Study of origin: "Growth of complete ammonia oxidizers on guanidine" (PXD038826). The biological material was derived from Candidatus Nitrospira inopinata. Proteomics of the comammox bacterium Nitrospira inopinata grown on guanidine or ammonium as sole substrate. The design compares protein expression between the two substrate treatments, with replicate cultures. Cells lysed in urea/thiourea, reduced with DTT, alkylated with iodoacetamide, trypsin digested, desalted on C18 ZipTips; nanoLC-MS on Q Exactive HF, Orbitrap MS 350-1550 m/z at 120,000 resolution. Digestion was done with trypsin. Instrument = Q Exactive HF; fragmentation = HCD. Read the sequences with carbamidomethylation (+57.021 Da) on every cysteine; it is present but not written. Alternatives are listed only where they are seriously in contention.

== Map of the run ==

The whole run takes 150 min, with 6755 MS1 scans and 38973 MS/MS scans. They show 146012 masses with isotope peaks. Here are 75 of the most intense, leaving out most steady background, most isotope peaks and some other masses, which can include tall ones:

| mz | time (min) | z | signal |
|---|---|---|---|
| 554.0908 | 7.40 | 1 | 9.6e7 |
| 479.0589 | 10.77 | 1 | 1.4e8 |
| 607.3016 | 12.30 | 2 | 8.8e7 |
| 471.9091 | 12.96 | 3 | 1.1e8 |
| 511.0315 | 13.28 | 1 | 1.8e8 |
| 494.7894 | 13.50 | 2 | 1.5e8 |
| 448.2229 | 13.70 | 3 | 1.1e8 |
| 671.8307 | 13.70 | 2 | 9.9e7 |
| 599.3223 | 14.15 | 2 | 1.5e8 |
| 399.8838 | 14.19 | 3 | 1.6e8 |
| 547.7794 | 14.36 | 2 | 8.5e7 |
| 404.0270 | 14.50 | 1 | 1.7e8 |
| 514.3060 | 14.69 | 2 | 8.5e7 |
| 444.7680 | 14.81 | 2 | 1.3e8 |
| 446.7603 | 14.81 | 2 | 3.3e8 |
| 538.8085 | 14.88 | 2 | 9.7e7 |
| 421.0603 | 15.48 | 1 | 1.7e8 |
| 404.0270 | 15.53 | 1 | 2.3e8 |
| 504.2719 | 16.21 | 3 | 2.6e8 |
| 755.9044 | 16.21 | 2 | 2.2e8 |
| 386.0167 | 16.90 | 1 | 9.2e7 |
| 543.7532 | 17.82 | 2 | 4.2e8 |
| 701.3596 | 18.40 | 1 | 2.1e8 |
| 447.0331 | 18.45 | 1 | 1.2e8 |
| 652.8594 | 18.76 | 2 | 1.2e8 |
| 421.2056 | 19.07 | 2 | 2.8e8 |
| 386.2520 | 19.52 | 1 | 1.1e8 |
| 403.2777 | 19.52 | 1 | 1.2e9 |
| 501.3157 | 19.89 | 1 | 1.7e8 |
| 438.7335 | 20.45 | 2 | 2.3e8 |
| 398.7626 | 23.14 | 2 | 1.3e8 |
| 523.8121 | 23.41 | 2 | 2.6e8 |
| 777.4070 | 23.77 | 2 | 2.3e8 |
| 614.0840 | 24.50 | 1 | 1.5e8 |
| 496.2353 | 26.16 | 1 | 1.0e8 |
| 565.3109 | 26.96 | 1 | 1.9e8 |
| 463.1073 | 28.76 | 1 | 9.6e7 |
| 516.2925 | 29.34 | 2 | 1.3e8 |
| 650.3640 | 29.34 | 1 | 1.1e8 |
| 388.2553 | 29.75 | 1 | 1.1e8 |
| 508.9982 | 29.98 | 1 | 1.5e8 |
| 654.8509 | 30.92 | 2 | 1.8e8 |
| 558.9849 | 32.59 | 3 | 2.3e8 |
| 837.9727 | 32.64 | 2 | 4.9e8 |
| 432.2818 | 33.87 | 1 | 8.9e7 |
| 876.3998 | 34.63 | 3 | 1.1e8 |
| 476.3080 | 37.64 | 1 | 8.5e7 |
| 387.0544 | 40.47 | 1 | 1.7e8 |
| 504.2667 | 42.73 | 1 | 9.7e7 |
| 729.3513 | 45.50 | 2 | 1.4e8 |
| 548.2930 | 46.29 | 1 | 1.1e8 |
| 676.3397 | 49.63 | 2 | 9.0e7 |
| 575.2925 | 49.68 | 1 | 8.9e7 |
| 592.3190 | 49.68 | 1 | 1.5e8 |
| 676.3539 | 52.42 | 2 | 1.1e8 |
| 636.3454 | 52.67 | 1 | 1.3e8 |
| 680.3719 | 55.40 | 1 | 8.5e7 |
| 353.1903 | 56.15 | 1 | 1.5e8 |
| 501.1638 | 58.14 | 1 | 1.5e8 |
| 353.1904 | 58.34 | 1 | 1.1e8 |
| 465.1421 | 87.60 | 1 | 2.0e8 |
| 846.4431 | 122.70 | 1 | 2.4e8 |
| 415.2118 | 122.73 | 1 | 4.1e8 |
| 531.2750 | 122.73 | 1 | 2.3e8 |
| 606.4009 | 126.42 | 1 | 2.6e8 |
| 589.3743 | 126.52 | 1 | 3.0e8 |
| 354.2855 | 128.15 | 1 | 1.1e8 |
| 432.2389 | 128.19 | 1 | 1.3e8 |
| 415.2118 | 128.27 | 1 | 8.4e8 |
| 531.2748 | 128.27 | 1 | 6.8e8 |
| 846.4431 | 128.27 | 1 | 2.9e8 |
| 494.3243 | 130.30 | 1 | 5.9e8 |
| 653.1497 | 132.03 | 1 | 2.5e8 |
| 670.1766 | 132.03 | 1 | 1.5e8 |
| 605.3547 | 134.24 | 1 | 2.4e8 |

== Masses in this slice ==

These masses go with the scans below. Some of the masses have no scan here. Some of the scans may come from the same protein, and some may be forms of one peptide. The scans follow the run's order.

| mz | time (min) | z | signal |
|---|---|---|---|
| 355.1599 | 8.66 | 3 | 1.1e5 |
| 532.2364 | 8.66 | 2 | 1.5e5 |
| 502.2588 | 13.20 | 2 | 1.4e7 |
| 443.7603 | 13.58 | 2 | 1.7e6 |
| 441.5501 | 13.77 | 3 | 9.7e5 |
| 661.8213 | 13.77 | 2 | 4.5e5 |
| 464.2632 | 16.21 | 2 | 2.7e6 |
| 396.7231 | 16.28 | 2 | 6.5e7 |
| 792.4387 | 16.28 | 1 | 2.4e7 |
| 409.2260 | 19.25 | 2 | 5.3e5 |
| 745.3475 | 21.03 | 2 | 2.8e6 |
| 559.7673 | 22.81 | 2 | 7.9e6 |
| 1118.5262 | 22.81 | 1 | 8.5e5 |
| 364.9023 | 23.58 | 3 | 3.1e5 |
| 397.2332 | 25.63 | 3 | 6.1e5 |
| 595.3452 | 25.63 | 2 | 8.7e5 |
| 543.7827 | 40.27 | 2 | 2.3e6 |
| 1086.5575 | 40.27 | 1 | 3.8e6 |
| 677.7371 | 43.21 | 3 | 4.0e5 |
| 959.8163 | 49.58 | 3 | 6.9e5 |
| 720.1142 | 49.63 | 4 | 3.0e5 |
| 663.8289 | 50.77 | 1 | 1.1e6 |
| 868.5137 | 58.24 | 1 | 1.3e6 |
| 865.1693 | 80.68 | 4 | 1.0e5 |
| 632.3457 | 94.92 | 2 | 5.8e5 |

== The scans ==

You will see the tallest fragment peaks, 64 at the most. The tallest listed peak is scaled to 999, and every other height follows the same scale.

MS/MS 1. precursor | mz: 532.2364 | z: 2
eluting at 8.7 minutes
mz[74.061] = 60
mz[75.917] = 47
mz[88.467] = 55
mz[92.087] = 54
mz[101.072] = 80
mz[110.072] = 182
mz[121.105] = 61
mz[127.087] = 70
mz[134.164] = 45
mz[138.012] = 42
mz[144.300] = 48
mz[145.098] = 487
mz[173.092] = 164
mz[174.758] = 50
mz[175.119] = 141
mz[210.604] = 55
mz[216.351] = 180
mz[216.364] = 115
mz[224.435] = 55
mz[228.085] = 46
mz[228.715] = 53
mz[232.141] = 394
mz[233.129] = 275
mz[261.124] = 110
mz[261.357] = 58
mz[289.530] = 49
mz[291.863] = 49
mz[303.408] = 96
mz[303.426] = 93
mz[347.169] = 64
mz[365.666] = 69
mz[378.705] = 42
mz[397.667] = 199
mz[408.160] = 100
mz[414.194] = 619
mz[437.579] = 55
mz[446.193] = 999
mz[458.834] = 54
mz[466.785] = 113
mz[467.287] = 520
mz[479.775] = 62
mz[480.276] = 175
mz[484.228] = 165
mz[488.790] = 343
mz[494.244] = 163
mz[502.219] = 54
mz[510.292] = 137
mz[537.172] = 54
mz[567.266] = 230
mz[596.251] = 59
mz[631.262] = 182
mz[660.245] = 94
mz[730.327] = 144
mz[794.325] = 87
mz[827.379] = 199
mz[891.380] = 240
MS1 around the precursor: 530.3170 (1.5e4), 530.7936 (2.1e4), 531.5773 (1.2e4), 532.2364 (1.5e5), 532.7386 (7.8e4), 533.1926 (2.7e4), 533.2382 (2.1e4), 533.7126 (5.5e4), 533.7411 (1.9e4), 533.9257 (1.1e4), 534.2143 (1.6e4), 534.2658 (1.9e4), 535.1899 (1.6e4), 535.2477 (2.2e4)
Fragment matches: {"a1": 74.061, "Imm-H": 110.072, "a2": 145.098, "b2": 173.092, "y1": 175.119, "y2": 232.141, "y3": 347.169, "y6-CH4SO(2+)": 365.666, "y6(2+)": 397.667, "internal-PYM(ox)": 408.160, "y7-CH4SO(2+)": 414.194, "y7(2+)": 446.193, "y4": 484.228, "y5-CH4SO": 567.266, "y5": 631.262, "internal-PYM(ox)HD": 660.245, "y6-CH4SO": 730.327, "y6": 794.325, "y7-CH4SO": 827.379, "y7": 891.380}
Sequence: TAPYM(ox)HDGR
How sure: 99%
Other candidates: none in contention
Source protein: Methylamine utilization protein MauG (ccpA, A0A0S4KVN1, Candidatus Nitrospira)

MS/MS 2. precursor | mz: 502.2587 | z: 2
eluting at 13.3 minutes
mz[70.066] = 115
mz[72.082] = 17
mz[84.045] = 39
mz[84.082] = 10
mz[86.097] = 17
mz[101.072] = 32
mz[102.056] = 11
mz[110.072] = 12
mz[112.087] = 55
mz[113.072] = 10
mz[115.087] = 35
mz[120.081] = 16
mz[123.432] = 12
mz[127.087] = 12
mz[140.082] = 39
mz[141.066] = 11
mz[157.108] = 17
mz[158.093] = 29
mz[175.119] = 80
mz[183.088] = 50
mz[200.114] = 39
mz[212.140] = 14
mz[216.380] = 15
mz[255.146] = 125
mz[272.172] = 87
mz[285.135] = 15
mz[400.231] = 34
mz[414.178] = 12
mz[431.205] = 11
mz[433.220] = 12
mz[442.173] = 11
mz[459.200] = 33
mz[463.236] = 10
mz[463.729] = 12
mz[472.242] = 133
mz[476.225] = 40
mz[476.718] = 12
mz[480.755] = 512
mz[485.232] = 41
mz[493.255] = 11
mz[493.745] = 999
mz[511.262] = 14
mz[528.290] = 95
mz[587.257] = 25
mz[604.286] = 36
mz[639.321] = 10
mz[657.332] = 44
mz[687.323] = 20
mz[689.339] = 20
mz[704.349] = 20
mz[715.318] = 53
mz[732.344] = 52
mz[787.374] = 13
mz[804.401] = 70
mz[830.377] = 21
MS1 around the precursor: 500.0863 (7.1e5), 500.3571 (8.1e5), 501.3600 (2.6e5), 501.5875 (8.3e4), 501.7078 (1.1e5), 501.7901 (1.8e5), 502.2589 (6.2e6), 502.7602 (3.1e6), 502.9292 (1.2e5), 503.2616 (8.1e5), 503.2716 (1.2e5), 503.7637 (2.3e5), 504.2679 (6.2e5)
Fragment matches: none
Sequence: none found

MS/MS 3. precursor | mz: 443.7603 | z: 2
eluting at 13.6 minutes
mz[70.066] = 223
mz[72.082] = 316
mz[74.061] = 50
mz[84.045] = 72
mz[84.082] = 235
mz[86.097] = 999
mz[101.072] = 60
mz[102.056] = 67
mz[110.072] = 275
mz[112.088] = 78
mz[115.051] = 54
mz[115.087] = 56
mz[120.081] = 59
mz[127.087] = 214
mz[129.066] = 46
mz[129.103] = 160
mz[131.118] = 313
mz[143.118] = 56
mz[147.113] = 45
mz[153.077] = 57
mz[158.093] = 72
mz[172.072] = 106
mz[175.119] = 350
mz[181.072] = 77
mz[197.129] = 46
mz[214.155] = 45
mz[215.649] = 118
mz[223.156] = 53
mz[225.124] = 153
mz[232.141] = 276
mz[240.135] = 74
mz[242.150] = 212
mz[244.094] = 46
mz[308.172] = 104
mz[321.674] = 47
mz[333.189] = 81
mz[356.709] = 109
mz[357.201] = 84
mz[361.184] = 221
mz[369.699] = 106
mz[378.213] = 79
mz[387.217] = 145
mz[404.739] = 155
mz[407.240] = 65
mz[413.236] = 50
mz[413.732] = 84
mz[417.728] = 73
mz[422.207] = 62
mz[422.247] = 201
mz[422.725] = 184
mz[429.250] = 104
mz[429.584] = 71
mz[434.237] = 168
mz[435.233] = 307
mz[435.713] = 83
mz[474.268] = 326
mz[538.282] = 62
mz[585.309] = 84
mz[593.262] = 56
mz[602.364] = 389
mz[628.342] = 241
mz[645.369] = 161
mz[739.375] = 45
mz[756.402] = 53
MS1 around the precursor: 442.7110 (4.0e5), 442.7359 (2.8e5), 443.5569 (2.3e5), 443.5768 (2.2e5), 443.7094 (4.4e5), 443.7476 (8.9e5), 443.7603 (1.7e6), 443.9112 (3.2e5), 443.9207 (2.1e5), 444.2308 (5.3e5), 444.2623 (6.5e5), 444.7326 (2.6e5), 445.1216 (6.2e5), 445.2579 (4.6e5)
Fragment matches: {"Imm-E-H2O": 84.045, "Imm-L/I": 86.097, "Imm-Q": 101.072, "Imm-E": 102.056, "Imm-R-NH3": 112.088, "y1-NH3": 158.093, "y1": 175.119, "a2": 214.155, "b2-NH3": 225.124, "y2": 232.141, "b2": 242.150, "y3": 361.184, "y6-H2O(2+)": 378.213, "y6(2+)": 387.217, "y4": 474.268, "y5-NH3": 628.342, "y5": 645.369, "y6-NH3": 756.402}
Sequence: LQK(carb)IEGR
How sure: 90%
Other candidates: none in contention
Source protein: Putative Tol-Pal system protein YbgF (NITINOP_1950, A0A0S4KUX2, Candidatus Nitrospira)

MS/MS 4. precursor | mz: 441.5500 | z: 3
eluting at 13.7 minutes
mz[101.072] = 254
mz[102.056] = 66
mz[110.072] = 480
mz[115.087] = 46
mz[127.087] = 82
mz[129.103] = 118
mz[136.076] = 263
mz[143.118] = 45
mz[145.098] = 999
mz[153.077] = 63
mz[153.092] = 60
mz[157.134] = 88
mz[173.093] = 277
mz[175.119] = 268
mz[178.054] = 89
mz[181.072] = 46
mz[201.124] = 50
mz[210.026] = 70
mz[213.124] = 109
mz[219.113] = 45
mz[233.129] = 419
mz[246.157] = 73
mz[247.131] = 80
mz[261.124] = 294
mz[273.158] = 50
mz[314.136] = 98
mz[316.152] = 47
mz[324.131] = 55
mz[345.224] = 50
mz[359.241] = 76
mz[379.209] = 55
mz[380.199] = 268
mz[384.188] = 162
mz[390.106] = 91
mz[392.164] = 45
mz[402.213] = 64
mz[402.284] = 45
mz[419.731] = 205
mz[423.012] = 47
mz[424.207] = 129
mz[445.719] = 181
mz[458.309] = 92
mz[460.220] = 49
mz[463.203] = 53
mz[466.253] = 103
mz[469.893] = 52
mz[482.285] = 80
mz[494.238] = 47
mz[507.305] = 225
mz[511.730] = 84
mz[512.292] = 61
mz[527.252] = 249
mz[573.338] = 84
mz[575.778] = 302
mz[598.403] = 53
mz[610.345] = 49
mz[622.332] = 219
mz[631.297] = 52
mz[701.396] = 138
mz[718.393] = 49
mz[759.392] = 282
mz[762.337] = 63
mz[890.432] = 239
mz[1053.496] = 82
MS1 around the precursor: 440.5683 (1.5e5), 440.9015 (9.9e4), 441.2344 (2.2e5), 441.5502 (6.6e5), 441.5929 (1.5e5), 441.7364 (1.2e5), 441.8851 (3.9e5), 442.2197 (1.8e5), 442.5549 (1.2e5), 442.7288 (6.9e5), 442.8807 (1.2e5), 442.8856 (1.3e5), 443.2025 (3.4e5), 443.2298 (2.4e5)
Relative to scan 1, this peptide measures about 259.17 Da heavier. Shared peaks include scan 1's b2. Moved by the same mass, divided by the ion's charge: that scan's y5 to 890.432 (y7 here), y6 to 1053.496 (y8 here), y6(2+) to 527.252 (y8(2+) here), y7(2+) to 575.778 (y9(2+) here).
Fragment matches: {"Imm-H": 110.072, "y1-H2O": 129.103, "Imm-Y": 136.076, "a2": 145.098, "b2": 173.093, "internal-PY-CO": 233.129, "internal-PY": 261.124, "y6(2+)": 380.199, "y9(3+)": 384.188, "internal-PYM": 392.164, "y7(2+)": 445.719, "internal-APYM": 463.203, "y4": 507.305, "y8(2+)": 527.252, "y9(2+)": 575.778, "y5": 622.332, "y6": 759.392, "y7": 890.432, "y8": 1053.496}
Sequence: TAPYMHDGRFK
How sure: 99%
Other candidates: none in contention
Source protein: Methylamine utilization protein MauG (ccpA, A0A0S4KVN1, Candidatus Nitrospira)

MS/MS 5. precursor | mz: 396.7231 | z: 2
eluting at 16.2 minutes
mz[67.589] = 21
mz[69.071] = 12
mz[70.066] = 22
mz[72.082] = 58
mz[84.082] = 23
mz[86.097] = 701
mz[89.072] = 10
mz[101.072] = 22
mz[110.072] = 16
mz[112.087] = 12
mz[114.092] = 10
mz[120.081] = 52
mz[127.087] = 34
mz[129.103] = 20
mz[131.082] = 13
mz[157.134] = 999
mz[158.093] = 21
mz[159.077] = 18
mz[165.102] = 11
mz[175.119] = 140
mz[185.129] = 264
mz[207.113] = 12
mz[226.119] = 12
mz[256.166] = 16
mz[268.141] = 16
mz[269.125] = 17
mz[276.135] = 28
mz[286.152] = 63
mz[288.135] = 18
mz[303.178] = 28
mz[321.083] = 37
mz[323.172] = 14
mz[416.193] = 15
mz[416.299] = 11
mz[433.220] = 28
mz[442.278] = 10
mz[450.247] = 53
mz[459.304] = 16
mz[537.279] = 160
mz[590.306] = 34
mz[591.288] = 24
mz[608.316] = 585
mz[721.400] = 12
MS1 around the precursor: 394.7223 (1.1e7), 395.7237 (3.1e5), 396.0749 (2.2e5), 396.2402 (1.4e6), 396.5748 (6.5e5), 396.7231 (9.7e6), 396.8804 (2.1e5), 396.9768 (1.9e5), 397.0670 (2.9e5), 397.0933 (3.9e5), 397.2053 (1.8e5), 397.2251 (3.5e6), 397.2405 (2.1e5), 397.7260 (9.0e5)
Fragment matches: {"Imm-L/I": 86.097, "Imm-Q": 101.072, "Imm-R-NH3": 112.087, "Imm-F": 120.081, "internal-AS-CO": 131.082, "a2": 157.134, "y1-NH3": 158.093, "internal-AS": 159.077, "y1": 175.119, "b2": 185.129, "b3": 256.166, "internal-FQ": 276.135, "y2-NH3": 286.152, "y2": 303.178, "y3-NH3": 433.220, "y3": 450.247, "y4": 537.279, "y5-H2O": 590.306, "y5-NH3": 591.288, "y5": 608.316, "y6": 721.400}
Sequence: AIASFQR
How sure: 99%
Other candidates: none in contention
Source protein: Methylamine utilization protein MauG (ccpA, A0A0S4KVN1, Candidatus Nitrospira)

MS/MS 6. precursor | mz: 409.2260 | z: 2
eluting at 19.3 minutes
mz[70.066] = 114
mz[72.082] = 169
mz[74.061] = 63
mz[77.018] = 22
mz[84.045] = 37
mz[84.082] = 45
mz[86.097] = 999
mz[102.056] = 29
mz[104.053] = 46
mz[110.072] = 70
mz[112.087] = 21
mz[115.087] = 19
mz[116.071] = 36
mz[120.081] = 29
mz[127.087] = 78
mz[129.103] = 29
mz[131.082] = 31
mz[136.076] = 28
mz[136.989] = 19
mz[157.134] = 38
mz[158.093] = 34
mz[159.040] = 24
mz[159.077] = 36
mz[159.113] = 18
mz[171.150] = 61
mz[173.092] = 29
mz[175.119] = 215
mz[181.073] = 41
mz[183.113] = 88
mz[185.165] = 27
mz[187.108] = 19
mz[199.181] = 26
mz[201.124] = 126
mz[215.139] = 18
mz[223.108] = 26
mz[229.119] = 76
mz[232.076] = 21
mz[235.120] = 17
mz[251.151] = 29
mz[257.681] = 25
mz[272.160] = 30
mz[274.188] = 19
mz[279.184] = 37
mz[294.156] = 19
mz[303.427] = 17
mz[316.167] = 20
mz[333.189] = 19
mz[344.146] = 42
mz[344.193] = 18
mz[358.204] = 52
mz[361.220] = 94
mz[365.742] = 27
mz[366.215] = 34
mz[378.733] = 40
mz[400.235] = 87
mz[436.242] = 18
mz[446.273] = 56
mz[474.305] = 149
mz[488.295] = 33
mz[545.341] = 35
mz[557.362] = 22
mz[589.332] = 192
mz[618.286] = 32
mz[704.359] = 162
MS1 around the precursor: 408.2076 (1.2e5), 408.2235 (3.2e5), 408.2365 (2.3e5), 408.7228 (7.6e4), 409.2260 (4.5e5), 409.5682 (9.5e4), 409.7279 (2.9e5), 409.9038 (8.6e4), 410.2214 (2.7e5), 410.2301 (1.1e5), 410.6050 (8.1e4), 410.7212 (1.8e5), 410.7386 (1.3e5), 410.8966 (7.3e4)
Fragment matches: {"Imm-V": 72.082, "Imm-L/I": 86.097, "Imm-R-NH3": 112.087, "y1-NH3": 158.093, "internal-SV-CO": 159.113, "y1": 175.119, "internal-SV": 187.108, "a2": 201.124, "b2": 229.119, "y2": 274.188, "b3": 344.146, "y3-NH3": 344.193, "y3": 361.220, "y4": 474.305, "y5": 589.332, "y6": 704.359}
Sequence: LDDLSVR
How sure: 99%
Other candidates: none in contention
Source protein: Putative Tol-Pal system protein YbgF (NITINOP_1950, A0A0S4KUX2, Candidatus Nitrospira)

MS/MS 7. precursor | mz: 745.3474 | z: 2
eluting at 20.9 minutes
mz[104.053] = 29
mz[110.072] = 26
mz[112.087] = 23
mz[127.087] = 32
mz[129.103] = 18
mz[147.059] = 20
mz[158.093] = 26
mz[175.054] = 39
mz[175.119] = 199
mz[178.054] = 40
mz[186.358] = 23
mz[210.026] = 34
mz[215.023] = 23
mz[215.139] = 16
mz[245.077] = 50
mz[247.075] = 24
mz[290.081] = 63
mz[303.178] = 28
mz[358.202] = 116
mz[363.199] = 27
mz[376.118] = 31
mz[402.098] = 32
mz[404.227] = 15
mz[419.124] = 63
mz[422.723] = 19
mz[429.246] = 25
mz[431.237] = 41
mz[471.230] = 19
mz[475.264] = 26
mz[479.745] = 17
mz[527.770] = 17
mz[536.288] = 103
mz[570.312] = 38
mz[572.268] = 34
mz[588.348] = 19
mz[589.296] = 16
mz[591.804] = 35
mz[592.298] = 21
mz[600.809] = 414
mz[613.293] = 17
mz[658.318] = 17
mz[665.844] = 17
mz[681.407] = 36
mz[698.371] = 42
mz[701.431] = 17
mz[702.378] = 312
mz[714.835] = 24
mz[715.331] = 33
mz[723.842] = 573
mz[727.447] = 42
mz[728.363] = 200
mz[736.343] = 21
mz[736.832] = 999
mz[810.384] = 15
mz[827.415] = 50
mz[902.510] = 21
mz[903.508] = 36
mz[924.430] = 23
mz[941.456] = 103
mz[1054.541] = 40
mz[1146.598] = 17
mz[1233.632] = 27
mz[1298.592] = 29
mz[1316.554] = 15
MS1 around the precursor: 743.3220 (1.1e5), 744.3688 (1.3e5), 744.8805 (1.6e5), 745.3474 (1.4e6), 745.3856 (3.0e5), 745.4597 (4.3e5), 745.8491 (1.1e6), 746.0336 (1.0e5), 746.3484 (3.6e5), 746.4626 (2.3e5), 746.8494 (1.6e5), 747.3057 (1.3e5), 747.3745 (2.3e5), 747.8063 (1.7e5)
Fragment matches: {"Imm-M": 104.053, "Imm-R-NH3": 112.087, "a1": 147.059, "y1-NH3": 158.093, "b1": 175.054, "y1": 175.119, "internal-DE": 245.077, "b2": 290.081, "y2": 303.178, "y5(2+)": 358.202, "b3": 419.124, "y6(2+)": 422.723, "y3": 431.237, "y7-NH3(2+)": 471.230, "y7(2+)": 479.745, "y8-NH3(2+)": 527.770, "y8(2+)": 536.288, "y4-NH3": 570.312, "y9-H2O(2+)": 591.804, "y9-NH3(2+)": 592.298, "y9(2+)": 600.809, "y10(2+)": 658.318, "y5-NH3": 698.371, "parent-H2O(2+)": 736.343, "parent-NH3(2+)": 736.832, "y6-NH3": 827.415, "y7-NH3": 941.456, "y8-NH3": 1054.541}
Sequence: (carb)-MDELNEQRQQR
How sure: 90%
Other candidates: none in contention
Source protein: Lysine--tRNA ligase (lysU, A0A0S4KX03, Candidatus Nitrospira)

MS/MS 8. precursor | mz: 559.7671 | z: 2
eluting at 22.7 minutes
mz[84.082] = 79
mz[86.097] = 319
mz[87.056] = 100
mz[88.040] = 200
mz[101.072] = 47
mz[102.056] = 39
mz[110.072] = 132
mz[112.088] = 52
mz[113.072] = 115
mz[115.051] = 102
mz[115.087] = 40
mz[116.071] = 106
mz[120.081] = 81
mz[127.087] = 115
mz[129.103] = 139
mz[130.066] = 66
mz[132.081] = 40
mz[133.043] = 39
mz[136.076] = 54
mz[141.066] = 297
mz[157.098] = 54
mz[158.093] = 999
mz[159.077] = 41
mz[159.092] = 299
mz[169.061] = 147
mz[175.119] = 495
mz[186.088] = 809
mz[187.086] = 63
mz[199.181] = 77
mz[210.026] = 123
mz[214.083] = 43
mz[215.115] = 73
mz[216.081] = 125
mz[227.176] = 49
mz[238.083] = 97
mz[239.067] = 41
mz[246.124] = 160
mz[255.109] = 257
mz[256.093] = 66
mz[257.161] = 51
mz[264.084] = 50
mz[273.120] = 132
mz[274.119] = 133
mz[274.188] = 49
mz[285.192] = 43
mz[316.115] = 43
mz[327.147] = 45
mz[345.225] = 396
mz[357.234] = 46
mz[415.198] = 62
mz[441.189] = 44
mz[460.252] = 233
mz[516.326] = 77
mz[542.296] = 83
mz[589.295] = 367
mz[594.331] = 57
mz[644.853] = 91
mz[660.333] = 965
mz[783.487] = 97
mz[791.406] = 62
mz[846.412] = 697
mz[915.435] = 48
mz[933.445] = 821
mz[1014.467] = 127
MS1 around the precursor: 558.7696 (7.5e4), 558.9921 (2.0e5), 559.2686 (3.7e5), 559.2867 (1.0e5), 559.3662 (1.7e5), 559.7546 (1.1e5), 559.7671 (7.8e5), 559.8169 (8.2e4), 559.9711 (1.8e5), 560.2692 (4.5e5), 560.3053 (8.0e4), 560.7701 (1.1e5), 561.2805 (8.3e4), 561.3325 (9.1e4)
Fragment matches: {"a1": 87.056, "Imm-D": 88.040, "Imm-E": 102.056, "Imm-R-NH3": 112.088, "internal-AS-H2O": 141.066, "a2": 158.093, "internal-AS": 159.077, "Imm-W": 159.092, "b2-NH3": 169.061, "y1": 175.119, "b2": 186.088, "internal-SW-CO": 246.124, "b3-H2O": 255.109, "b3-NH3": 256.093, "y2-NH3": 257.161, "b3": 273.120, "internal-SW": 274.119, "y2": 274.188, "internal-AED": 316.115, "y3": 345.225, "y7-NH3(2+)": 415.198, "b4-H2O": 441.189, "y4": 460.252, "y5": 589.295, "y6": 660.333, "y7": 846.412, "y8-H2O": 915.435, "y8": 933.445}
Sequence: NASWAEDAVR
How sure: 99%
Other candidates: none in contention
Source protein: Membrane-bound serine protease (NITINOP_1307, A0A0S4KSY7, Candidatus Nitrospira)

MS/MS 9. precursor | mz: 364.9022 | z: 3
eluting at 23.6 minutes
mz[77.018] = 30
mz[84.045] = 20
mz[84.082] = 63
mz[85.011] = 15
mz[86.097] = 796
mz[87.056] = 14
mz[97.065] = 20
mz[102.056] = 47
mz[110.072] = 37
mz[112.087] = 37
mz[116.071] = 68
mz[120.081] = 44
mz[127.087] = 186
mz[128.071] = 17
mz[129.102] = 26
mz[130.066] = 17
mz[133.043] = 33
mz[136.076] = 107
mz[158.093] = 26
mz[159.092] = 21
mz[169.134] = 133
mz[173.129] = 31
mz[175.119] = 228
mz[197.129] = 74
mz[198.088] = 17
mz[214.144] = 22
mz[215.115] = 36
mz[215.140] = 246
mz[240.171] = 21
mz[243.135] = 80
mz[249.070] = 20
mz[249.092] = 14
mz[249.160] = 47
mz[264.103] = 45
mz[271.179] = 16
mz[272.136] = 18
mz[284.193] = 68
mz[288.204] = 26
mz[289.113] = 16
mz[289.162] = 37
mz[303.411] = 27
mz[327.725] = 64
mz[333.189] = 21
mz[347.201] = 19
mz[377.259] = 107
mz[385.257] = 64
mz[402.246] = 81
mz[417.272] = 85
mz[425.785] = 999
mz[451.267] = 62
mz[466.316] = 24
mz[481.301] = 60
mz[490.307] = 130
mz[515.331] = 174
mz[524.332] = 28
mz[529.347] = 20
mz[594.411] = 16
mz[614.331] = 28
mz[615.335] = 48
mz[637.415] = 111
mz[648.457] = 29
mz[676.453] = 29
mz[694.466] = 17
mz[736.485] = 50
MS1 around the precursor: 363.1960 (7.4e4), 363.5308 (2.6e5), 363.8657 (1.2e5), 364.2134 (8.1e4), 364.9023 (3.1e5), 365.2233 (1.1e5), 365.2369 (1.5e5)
Fragment matches: {"Imm-E-H2O": 84.045, "Imm-L/I": 86.097, "Imm-E": 102.056, "Imm-R-NH3": 112.087, "y1-NH3": 158.093, "internal-PV-CO": 169.134, "y1": 175.119, "internal-PV": 197.129, "a2": 215.140, "b2": 243.135, "y7(3+)": 284.193, "y2": 288.204, "y5(2+)": 327.725, "y6(2+)": 377.259, "y3": 385.257, "y7-NH3(2+)": 417.272, "y7(2+)": 425.785, "internal-PVLR": 466.316, "y8-H2O(2+)": 481.301, "y8(2+)": 490.307, "y4-NH3": 524.332, "y5-NH3": 637.415, "internal-PVLRPL": 676.453, "y6-NH3": 736.485}
Sequence: IEPVLRPLR
How sure: 99%
Other candidates: none in contention
Source protein: DNA repair ATPase (NITINOP_1836, A0A0S4KWL3, Candidatus Nitrospira)

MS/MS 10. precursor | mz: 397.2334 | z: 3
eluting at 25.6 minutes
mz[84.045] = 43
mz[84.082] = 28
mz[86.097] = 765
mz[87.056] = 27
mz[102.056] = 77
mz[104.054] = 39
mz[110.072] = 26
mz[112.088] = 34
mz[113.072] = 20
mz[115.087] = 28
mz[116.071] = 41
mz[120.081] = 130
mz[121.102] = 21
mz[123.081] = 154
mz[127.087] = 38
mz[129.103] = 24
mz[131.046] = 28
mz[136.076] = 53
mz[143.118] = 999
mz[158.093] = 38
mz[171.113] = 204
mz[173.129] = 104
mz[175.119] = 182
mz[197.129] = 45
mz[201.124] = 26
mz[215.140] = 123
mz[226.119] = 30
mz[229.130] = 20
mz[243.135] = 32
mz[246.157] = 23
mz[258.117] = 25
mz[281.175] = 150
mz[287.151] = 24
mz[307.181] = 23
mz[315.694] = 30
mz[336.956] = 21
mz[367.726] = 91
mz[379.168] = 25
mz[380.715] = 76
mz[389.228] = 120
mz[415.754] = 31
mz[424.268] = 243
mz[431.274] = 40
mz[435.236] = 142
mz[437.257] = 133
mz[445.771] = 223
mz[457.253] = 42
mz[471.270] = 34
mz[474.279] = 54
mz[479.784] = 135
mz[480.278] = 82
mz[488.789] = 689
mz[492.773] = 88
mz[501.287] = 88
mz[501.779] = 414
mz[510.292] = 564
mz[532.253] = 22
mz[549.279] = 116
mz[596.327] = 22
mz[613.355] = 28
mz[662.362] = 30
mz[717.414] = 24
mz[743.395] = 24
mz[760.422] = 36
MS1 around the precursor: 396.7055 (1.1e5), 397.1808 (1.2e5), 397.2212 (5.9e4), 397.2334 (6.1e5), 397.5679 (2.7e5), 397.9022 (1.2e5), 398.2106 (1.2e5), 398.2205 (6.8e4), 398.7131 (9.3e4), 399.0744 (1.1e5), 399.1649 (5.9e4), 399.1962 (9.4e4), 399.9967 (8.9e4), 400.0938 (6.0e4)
Fragment matches: {"Imm-E-H2O": 84.045, "Imm-L/I": 86.097, "Imm-E": 102.056, "Imm-R-NH3": 112.088, "Imm-F": 120.081, "a2": 143.118, "y1-NH3": 158.093, "b2": 171.113, "y1": 175.119, "internal-LE-CO": 215.140, "y2-NH3": 229.130, "internal-LE": 243.135, "y2": 246.157, "y5-NH3(2+)": 307.181, "y5(2+)": 315.694, "y6-NH3(2+)": 380.715, "y6(2+)": 389.228, "y7-NH3(2+)": 437.257, "y7(2+)": 445.771, "y4-NH3": 457.253, "y4": 474.279, "y8-H2O(2+)": 501.287, "y8-NH3(2+)": 501.779, "y8(2+)": 510.292, "y5-NH3": 613.355, "y6-NH3": 760.422}
Sequence: GLELFRGK(carb)AR
How sure: 90%
Other candidates: none in contention
Source protein: Methylamine utilization protein MauG (ccpA, A0A0S4KVN1, Candidatus Nitrospira)

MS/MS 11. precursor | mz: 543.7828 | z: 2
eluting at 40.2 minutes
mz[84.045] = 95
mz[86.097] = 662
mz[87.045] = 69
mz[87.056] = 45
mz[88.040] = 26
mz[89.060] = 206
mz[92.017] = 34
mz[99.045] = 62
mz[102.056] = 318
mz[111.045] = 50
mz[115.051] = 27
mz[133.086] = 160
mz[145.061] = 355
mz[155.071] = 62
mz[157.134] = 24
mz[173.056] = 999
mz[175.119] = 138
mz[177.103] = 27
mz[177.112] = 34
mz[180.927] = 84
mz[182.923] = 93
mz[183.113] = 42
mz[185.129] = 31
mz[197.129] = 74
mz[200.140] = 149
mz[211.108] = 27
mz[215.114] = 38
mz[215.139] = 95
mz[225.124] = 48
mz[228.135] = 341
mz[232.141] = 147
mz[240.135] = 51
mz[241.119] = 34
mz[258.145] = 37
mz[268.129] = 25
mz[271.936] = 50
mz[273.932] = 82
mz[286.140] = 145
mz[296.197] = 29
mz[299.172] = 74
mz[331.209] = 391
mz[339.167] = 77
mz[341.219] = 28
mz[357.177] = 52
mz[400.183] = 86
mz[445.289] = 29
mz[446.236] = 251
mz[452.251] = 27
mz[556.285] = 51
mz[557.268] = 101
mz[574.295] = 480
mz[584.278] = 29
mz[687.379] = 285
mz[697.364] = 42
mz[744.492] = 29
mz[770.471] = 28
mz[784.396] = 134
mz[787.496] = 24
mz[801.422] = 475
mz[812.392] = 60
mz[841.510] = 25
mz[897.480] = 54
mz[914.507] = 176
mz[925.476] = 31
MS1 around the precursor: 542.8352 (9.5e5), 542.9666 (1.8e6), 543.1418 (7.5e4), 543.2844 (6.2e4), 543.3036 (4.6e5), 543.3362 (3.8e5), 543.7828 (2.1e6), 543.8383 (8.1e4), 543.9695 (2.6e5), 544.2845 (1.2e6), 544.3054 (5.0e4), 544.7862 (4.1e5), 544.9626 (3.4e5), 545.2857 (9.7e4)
Fragment matches: {"Imm-E-H2O": 84.045, "Imm-L/I": 86.097, "Imm-N": 87.056, "Imm-D": 88.040, "Imm-E": 102.056, "a1": 145.061, "b1": 173.056, "y1": 175.119, "internal-IN-CO": 200.140, "y2-NH3": 215.114, "internal-IN": 228.135, "y2": 232.141, "a2": 258.145, "b2-H2O": 268.129, "b2": 286.140, "y3": 331.209, "internal-INI": 341.219, "internal-IQD": 357.177, "b3": 400.183, "y4": 446.236, "y5-H2O": 556.285, "y5-NH3": 557.268, "y5": 574.295, "y6": 687.379, "y7-NH3": 784.396, "y7": 801.422, "y8-NH3": 897.480, "y8": 914.507}
Sequence: (carb)-EINIQDVGR
How sure: 90%
Other candidates: none in contention
Source protein: Methylamine utilization protein MauG (ccpA, A0A0S4KVN1, Candidatus Nitrospira)

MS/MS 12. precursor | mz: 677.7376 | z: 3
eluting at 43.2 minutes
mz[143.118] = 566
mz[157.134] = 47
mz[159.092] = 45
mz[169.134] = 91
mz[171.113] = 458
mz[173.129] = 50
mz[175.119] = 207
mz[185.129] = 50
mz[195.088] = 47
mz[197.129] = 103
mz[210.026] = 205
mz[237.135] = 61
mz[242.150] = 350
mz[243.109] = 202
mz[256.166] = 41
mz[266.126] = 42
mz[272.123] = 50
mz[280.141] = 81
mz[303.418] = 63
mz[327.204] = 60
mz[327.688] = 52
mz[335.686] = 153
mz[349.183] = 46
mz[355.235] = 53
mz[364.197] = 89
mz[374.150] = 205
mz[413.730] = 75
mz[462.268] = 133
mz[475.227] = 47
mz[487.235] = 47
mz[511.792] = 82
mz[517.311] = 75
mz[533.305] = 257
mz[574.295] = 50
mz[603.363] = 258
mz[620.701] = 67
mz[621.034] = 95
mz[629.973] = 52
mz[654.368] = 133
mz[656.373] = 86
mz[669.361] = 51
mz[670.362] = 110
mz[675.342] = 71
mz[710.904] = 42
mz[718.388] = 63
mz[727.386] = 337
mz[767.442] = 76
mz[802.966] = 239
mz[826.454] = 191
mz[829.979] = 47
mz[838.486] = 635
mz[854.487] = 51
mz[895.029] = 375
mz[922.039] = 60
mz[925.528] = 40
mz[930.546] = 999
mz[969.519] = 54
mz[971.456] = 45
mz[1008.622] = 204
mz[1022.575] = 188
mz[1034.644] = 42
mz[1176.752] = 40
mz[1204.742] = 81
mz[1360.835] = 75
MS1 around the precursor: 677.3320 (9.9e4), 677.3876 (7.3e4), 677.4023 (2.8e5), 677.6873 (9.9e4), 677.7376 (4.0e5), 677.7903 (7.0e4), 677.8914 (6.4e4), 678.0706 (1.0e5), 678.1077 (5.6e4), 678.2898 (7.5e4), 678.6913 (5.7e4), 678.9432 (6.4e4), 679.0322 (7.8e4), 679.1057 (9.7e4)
Fragment matches: {"a2": 143.118, "internal-AL-CO": 157.134, "internal-PV-CO": 169.134, "b2": 171.113, "y1": 175.119, "internal-AL": 185.129, "internal-GH": 195.088, "internal-PV": 197.129, "b3": 242.150, "internal-ALA": 256.166, "internal-GHA": 266.126, "internal-ALAA": 327.204, "y6(2+)": 335.686, "y3": 349.183, "b4": 355.235, "y7(2+)": 364.197, "y8(2+)": 413.730, "y4": 462.268, "y10(2+)": 511.792, "y5": 533.305, "y18(3+)": 620.701, "y18(3+)+i": 621.034, "y6": 670.362, "y13(2+)": 710.904, "y7": 727.386, "y14(2+)": 767.442, "y15(2+)": 802.966, "y8": 826.454, "y16-NH3(2+)": 829.979, "y16(2+)": 838.486, "y17(2+)": 895.029, "y18-NH3(2+)": 922.039, "y9": 925.528, "y18(2+)": 930.546, "b10": 1008.622, "y10": 1022.575, "a12": 1176.752, "b12": 1204.742, "b14": 1360.835}
Sequence: AVALAALRLEPVVGHALSSR isolated at M+1
How sure: 99%
Other candidates: none in contention
Source protein: Hydroxymethylglutaryl-CoA lyase (mvaB, A0A0S4KRW3, Candidatus Nitrospira)

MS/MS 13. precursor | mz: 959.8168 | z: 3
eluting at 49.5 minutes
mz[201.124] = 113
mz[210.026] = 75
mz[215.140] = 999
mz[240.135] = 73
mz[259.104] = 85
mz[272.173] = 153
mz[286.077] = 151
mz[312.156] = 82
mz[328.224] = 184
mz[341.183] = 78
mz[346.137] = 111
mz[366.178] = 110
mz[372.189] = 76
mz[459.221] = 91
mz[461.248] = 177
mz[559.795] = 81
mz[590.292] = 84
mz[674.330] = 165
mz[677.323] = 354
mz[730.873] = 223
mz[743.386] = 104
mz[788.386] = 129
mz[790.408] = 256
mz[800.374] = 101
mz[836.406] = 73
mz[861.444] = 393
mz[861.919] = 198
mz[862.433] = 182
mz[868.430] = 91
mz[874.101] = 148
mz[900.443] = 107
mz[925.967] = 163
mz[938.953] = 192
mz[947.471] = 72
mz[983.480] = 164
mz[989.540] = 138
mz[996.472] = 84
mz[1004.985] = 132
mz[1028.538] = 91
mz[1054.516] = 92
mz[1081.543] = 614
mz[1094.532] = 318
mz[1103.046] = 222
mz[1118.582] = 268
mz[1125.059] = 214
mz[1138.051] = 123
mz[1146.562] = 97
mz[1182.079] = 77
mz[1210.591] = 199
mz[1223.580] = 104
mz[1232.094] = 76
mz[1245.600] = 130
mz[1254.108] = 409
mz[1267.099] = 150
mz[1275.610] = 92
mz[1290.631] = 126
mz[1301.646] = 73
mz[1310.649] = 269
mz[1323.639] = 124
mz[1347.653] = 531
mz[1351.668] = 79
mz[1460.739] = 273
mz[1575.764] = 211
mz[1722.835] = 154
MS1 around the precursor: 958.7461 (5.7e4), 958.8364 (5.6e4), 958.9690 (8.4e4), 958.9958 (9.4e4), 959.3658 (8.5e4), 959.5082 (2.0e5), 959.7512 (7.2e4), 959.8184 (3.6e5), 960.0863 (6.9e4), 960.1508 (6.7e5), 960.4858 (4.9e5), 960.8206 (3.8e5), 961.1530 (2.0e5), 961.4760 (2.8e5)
Fragment matches: {"internal-LS": 201.124, "b2": 215.140, "internal-SGN": 259.104, "internal-PVD": 312.156, "b3": 328.224, "internal-SGNS": 346.137, "internal-LSGN": 372.189, "y4": 461.248, "y10(2+)": 559.795, "y5": 590.292, "y13(2+)": 674.330, "y6": 677.323, "y14(2+)": 730.873, "y15(2+)": 788.386, "y7": 790.408, "y8": 861.444, "y16(2+)": 861.919, "y17-NH3(2+)": 938.953, "y17(2+)": 947.471, "y9": 989.540, "y18-NH3(2+)": 996.472, "y18(2+)": 1004.985, "y19(2+)": 1054.516, "y20-NH3(2+)": 1094.532, "y20(2+)": 1103.046, "y10": 1118.582, "y21-NH3(2+)": 1138.051, "y21(2+)": 1146.562, "y23-NH3(2+)": 1223.580, "y23(2+)": 1232.094, "y24-NH3(2+)": 1267.099, "y24(2+)": 1275.610, "y12": 1290.631, "y25-NH3(2+)": 1323.639, "y13": 1347.653, "y14": 1460.739, "y15": 1575.764, "y16": 1722.835}
Sequence: TILSGNSPVDK(carb)FDIGGDEKALSESAQR
How sure: 85%
Other candidates: none in contention
Source protein: Methylamine utilization protein MauG (ccpA, A0A0S4KVN1, Candidatus Nitrospira)

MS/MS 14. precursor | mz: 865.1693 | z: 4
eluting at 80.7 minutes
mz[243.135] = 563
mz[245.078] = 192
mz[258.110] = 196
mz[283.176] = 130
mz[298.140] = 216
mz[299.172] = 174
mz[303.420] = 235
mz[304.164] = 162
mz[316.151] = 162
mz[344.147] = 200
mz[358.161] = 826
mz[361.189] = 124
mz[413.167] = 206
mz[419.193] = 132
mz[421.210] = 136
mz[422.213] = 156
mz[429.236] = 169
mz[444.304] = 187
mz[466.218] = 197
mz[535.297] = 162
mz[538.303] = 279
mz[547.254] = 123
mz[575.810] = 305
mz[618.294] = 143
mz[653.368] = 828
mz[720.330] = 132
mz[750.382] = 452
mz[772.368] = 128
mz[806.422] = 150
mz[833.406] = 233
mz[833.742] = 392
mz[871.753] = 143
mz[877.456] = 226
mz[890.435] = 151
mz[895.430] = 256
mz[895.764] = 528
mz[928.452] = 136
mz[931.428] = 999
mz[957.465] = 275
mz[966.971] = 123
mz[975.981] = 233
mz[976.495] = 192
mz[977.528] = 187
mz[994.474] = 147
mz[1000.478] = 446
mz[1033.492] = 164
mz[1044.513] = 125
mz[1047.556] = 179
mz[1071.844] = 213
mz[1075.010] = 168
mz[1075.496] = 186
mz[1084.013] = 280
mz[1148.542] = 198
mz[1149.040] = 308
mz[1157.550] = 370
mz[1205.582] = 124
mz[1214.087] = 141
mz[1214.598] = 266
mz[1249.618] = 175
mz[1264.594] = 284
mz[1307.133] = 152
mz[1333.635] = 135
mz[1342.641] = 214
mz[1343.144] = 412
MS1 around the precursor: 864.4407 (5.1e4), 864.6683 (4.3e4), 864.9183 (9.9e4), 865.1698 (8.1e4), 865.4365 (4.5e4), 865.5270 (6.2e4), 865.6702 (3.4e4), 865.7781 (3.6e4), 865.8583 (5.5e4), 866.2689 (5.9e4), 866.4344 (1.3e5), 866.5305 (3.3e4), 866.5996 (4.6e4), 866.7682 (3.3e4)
Fragment matches: {"b2": 243.135, "internal-ED": 245.078, "internal-EQ": 258.110, "internal-VES-H2O": 298.140, "internal-VES": 316.151, "internal-EDV": 344.147, "b3": 358.161, "y3": 444.304, "y9(2+)": 575.810, "b7": 772.368, "y20(3+)": 833.406, "y20(3+)+i": 833.742, "y21(3+)": 871.753, "y22(3+)": 895.430, "y22(3+)+i": 895.764, "y23(3+)": 928.452, "y24(3+)": 957.465, "y15-H2O(2+)": 966.971, "y15(2+)": 975.981, "y8-H2O": 976.495, "y25(3+)": 1000.478, "y26(3+)": 1033.492, "y27(3+)": 1071.844, "y17-H2O(2+)": 1075.010, "y17-NH3(2+)": 1075.496, "y17(2+)": 1084.013, "y18-H2O(2+)": 1148.542, "y18-NH3(2+)": 1149.040, "y18(2+)": 1157.550, "y19-NH3(2+)": 1205.582, "y19(2+)": 1214.087, "y19(2+)+i": 1214.598, "y20(2+)": 1249.618, "y21(2+)": 1307.133, "y22-H2O(2+)": 1333.635, "y22(2+)": 1342.641, "y22(2+)+i": 1343.144}
Sequence: IEDVESVADALFSEWEQELDRYSNADLRR isolated at M+2
How sure: 99%
Other candidates: none in contention
Source protein: DNA repair ATPase (NITINOP_1836, A0A0S4KWL3, Candidatus Nitrospira)

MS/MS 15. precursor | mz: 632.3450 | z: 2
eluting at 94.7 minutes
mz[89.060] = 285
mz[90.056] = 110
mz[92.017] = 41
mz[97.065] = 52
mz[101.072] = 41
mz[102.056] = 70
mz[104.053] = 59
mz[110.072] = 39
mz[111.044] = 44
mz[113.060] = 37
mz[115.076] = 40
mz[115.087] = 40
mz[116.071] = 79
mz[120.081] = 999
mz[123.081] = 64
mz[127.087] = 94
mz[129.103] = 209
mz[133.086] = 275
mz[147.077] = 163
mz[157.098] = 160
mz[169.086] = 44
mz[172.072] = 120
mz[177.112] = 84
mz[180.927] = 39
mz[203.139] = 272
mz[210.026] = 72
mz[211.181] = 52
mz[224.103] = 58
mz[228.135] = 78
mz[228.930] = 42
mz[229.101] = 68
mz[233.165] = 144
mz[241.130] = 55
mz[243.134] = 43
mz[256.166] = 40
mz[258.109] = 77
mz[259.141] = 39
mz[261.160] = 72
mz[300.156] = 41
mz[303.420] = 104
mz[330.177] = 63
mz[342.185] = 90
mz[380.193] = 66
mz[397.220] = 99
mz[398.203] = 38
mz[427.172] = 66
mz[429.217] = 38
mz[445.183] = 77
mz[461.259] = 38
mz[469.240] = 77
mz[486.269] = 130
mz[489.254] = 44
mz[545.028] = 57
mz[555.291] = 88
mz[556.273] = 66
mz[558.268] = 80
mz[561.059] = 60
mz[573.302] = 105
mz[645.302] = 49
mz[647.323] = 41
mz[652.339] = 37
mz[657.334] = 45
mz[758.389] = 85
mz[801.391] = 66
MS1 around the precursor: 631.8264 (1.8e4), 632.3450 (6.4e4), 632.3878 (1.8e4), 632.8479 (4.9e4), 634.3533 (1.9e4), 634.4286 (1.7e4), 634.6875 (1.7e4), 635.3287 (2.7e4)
Fragment matches: none
Sequence: not identified

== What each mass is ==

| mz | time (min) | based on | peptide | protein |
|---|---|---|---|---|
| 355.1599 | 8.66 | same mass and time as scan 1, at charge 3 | TAPYM(ox)HDGR | ccpA |
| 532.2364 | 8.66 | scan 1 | TAPYM(ox)HDGR | ccpA |
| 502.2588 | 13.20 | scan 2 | no label | - |
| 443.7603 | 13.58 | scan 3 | LQK(carb)IEGR | Putative Tol-Pal system protein YbgF (A0A0S4KUX2) |
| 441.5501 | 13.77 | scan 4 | TAPYMHDGRFK | ccpA |
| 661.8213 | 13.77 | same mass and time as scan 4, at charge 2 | TAPYMHDGRFK | ccpA |
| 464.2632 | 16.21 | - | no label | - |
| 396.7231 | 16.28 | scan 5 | AIASFQR | ccpA |
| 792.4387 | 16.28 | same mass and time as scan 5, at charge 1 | AIASFQR | ccpA |
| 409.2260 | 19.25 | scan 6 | LDDLSVR | Putative Tol-Pal system protein YbgF (A0A0S4KUX2) |
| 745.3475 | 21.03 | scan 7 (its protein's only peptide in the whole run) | (carb)-MDELNEQRQQR | lysU (rests on one peptide) |
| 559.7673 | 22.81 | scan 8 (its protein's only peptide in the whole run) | NASWAEDAVR | Membrane-bound serine protease (A0A0S4KSY7) (rests on one peptide) |
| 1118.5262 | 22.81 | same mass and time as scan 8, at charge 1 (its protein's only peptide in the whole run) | NASWAEDAVR | Membrane-bound serine protease (A0A0S4KSY7) (rests on one peptide) |
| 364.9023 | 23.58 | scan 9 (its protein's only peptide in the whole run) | IEPVLRPLR | DNA repair ATPase (A0A0S4KWL3) (rests on one peptide) |
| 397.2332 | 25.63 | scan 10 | GLELFRGK(carb)AR | ccpA |
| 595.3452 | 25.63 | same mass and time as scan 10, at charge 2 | GLELFRGK(carb)AR | ccpA |
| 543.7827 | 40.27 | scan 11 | (carb)-EINIQDVGR | ccpA |
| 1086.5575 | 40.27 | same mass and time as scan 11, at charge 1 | (carb)-EINIQDVGR | ccpA |
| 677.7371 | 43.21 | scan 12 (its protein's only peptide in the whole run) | AVALAALRLEPVVGHALSSR isolated at M+1 | mvaB (rests on one peptide) |
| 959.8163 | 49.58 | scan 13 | TILSGNSPVDK(carb)FDIGGDEKALSESAQR | ccpA |
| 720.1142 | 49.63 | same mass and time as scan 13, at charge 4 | TILSGNSPVDK(carb)FDIGGDEKALSESAQR | ccpA |
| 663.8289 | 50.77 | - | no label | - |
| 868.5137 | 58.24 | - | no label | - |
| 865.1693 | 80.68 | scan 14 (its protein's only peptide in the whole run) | IEDVESVADALFSEWEQELDRYSNADLRR isolated at M+2 | DNA repair ATPase (A0A0S4KWL3) (rests on one peptide) |
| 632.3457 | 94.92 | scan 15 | no label | - |

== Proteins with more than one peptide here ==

- Scans 1, 4, 5, 10, 11 and 13: 6 peptides of Methylamine utilization protein MauG (ccpA, A0A0S4KVN1, Candidatus Nitrospira). These scans cover residues 205-257 and 312-322 of its 381 residues.
- Scans 3 and 6: 2 peptides of Putative Tol-Pal system protein YbgF (NITINOP_1950, A0A0S4KUX2, Candidatus Nitrospira). These scans cover residues 74-87 of its 249 residues.
- Scans 9 and 14: 2 peptides of DNA repair ATPase (NITINOP_1836, A0A0S4KWL3, Candidatus Nitrospira). These scans cover residues 100-128 and 155-163 of its 218 residues.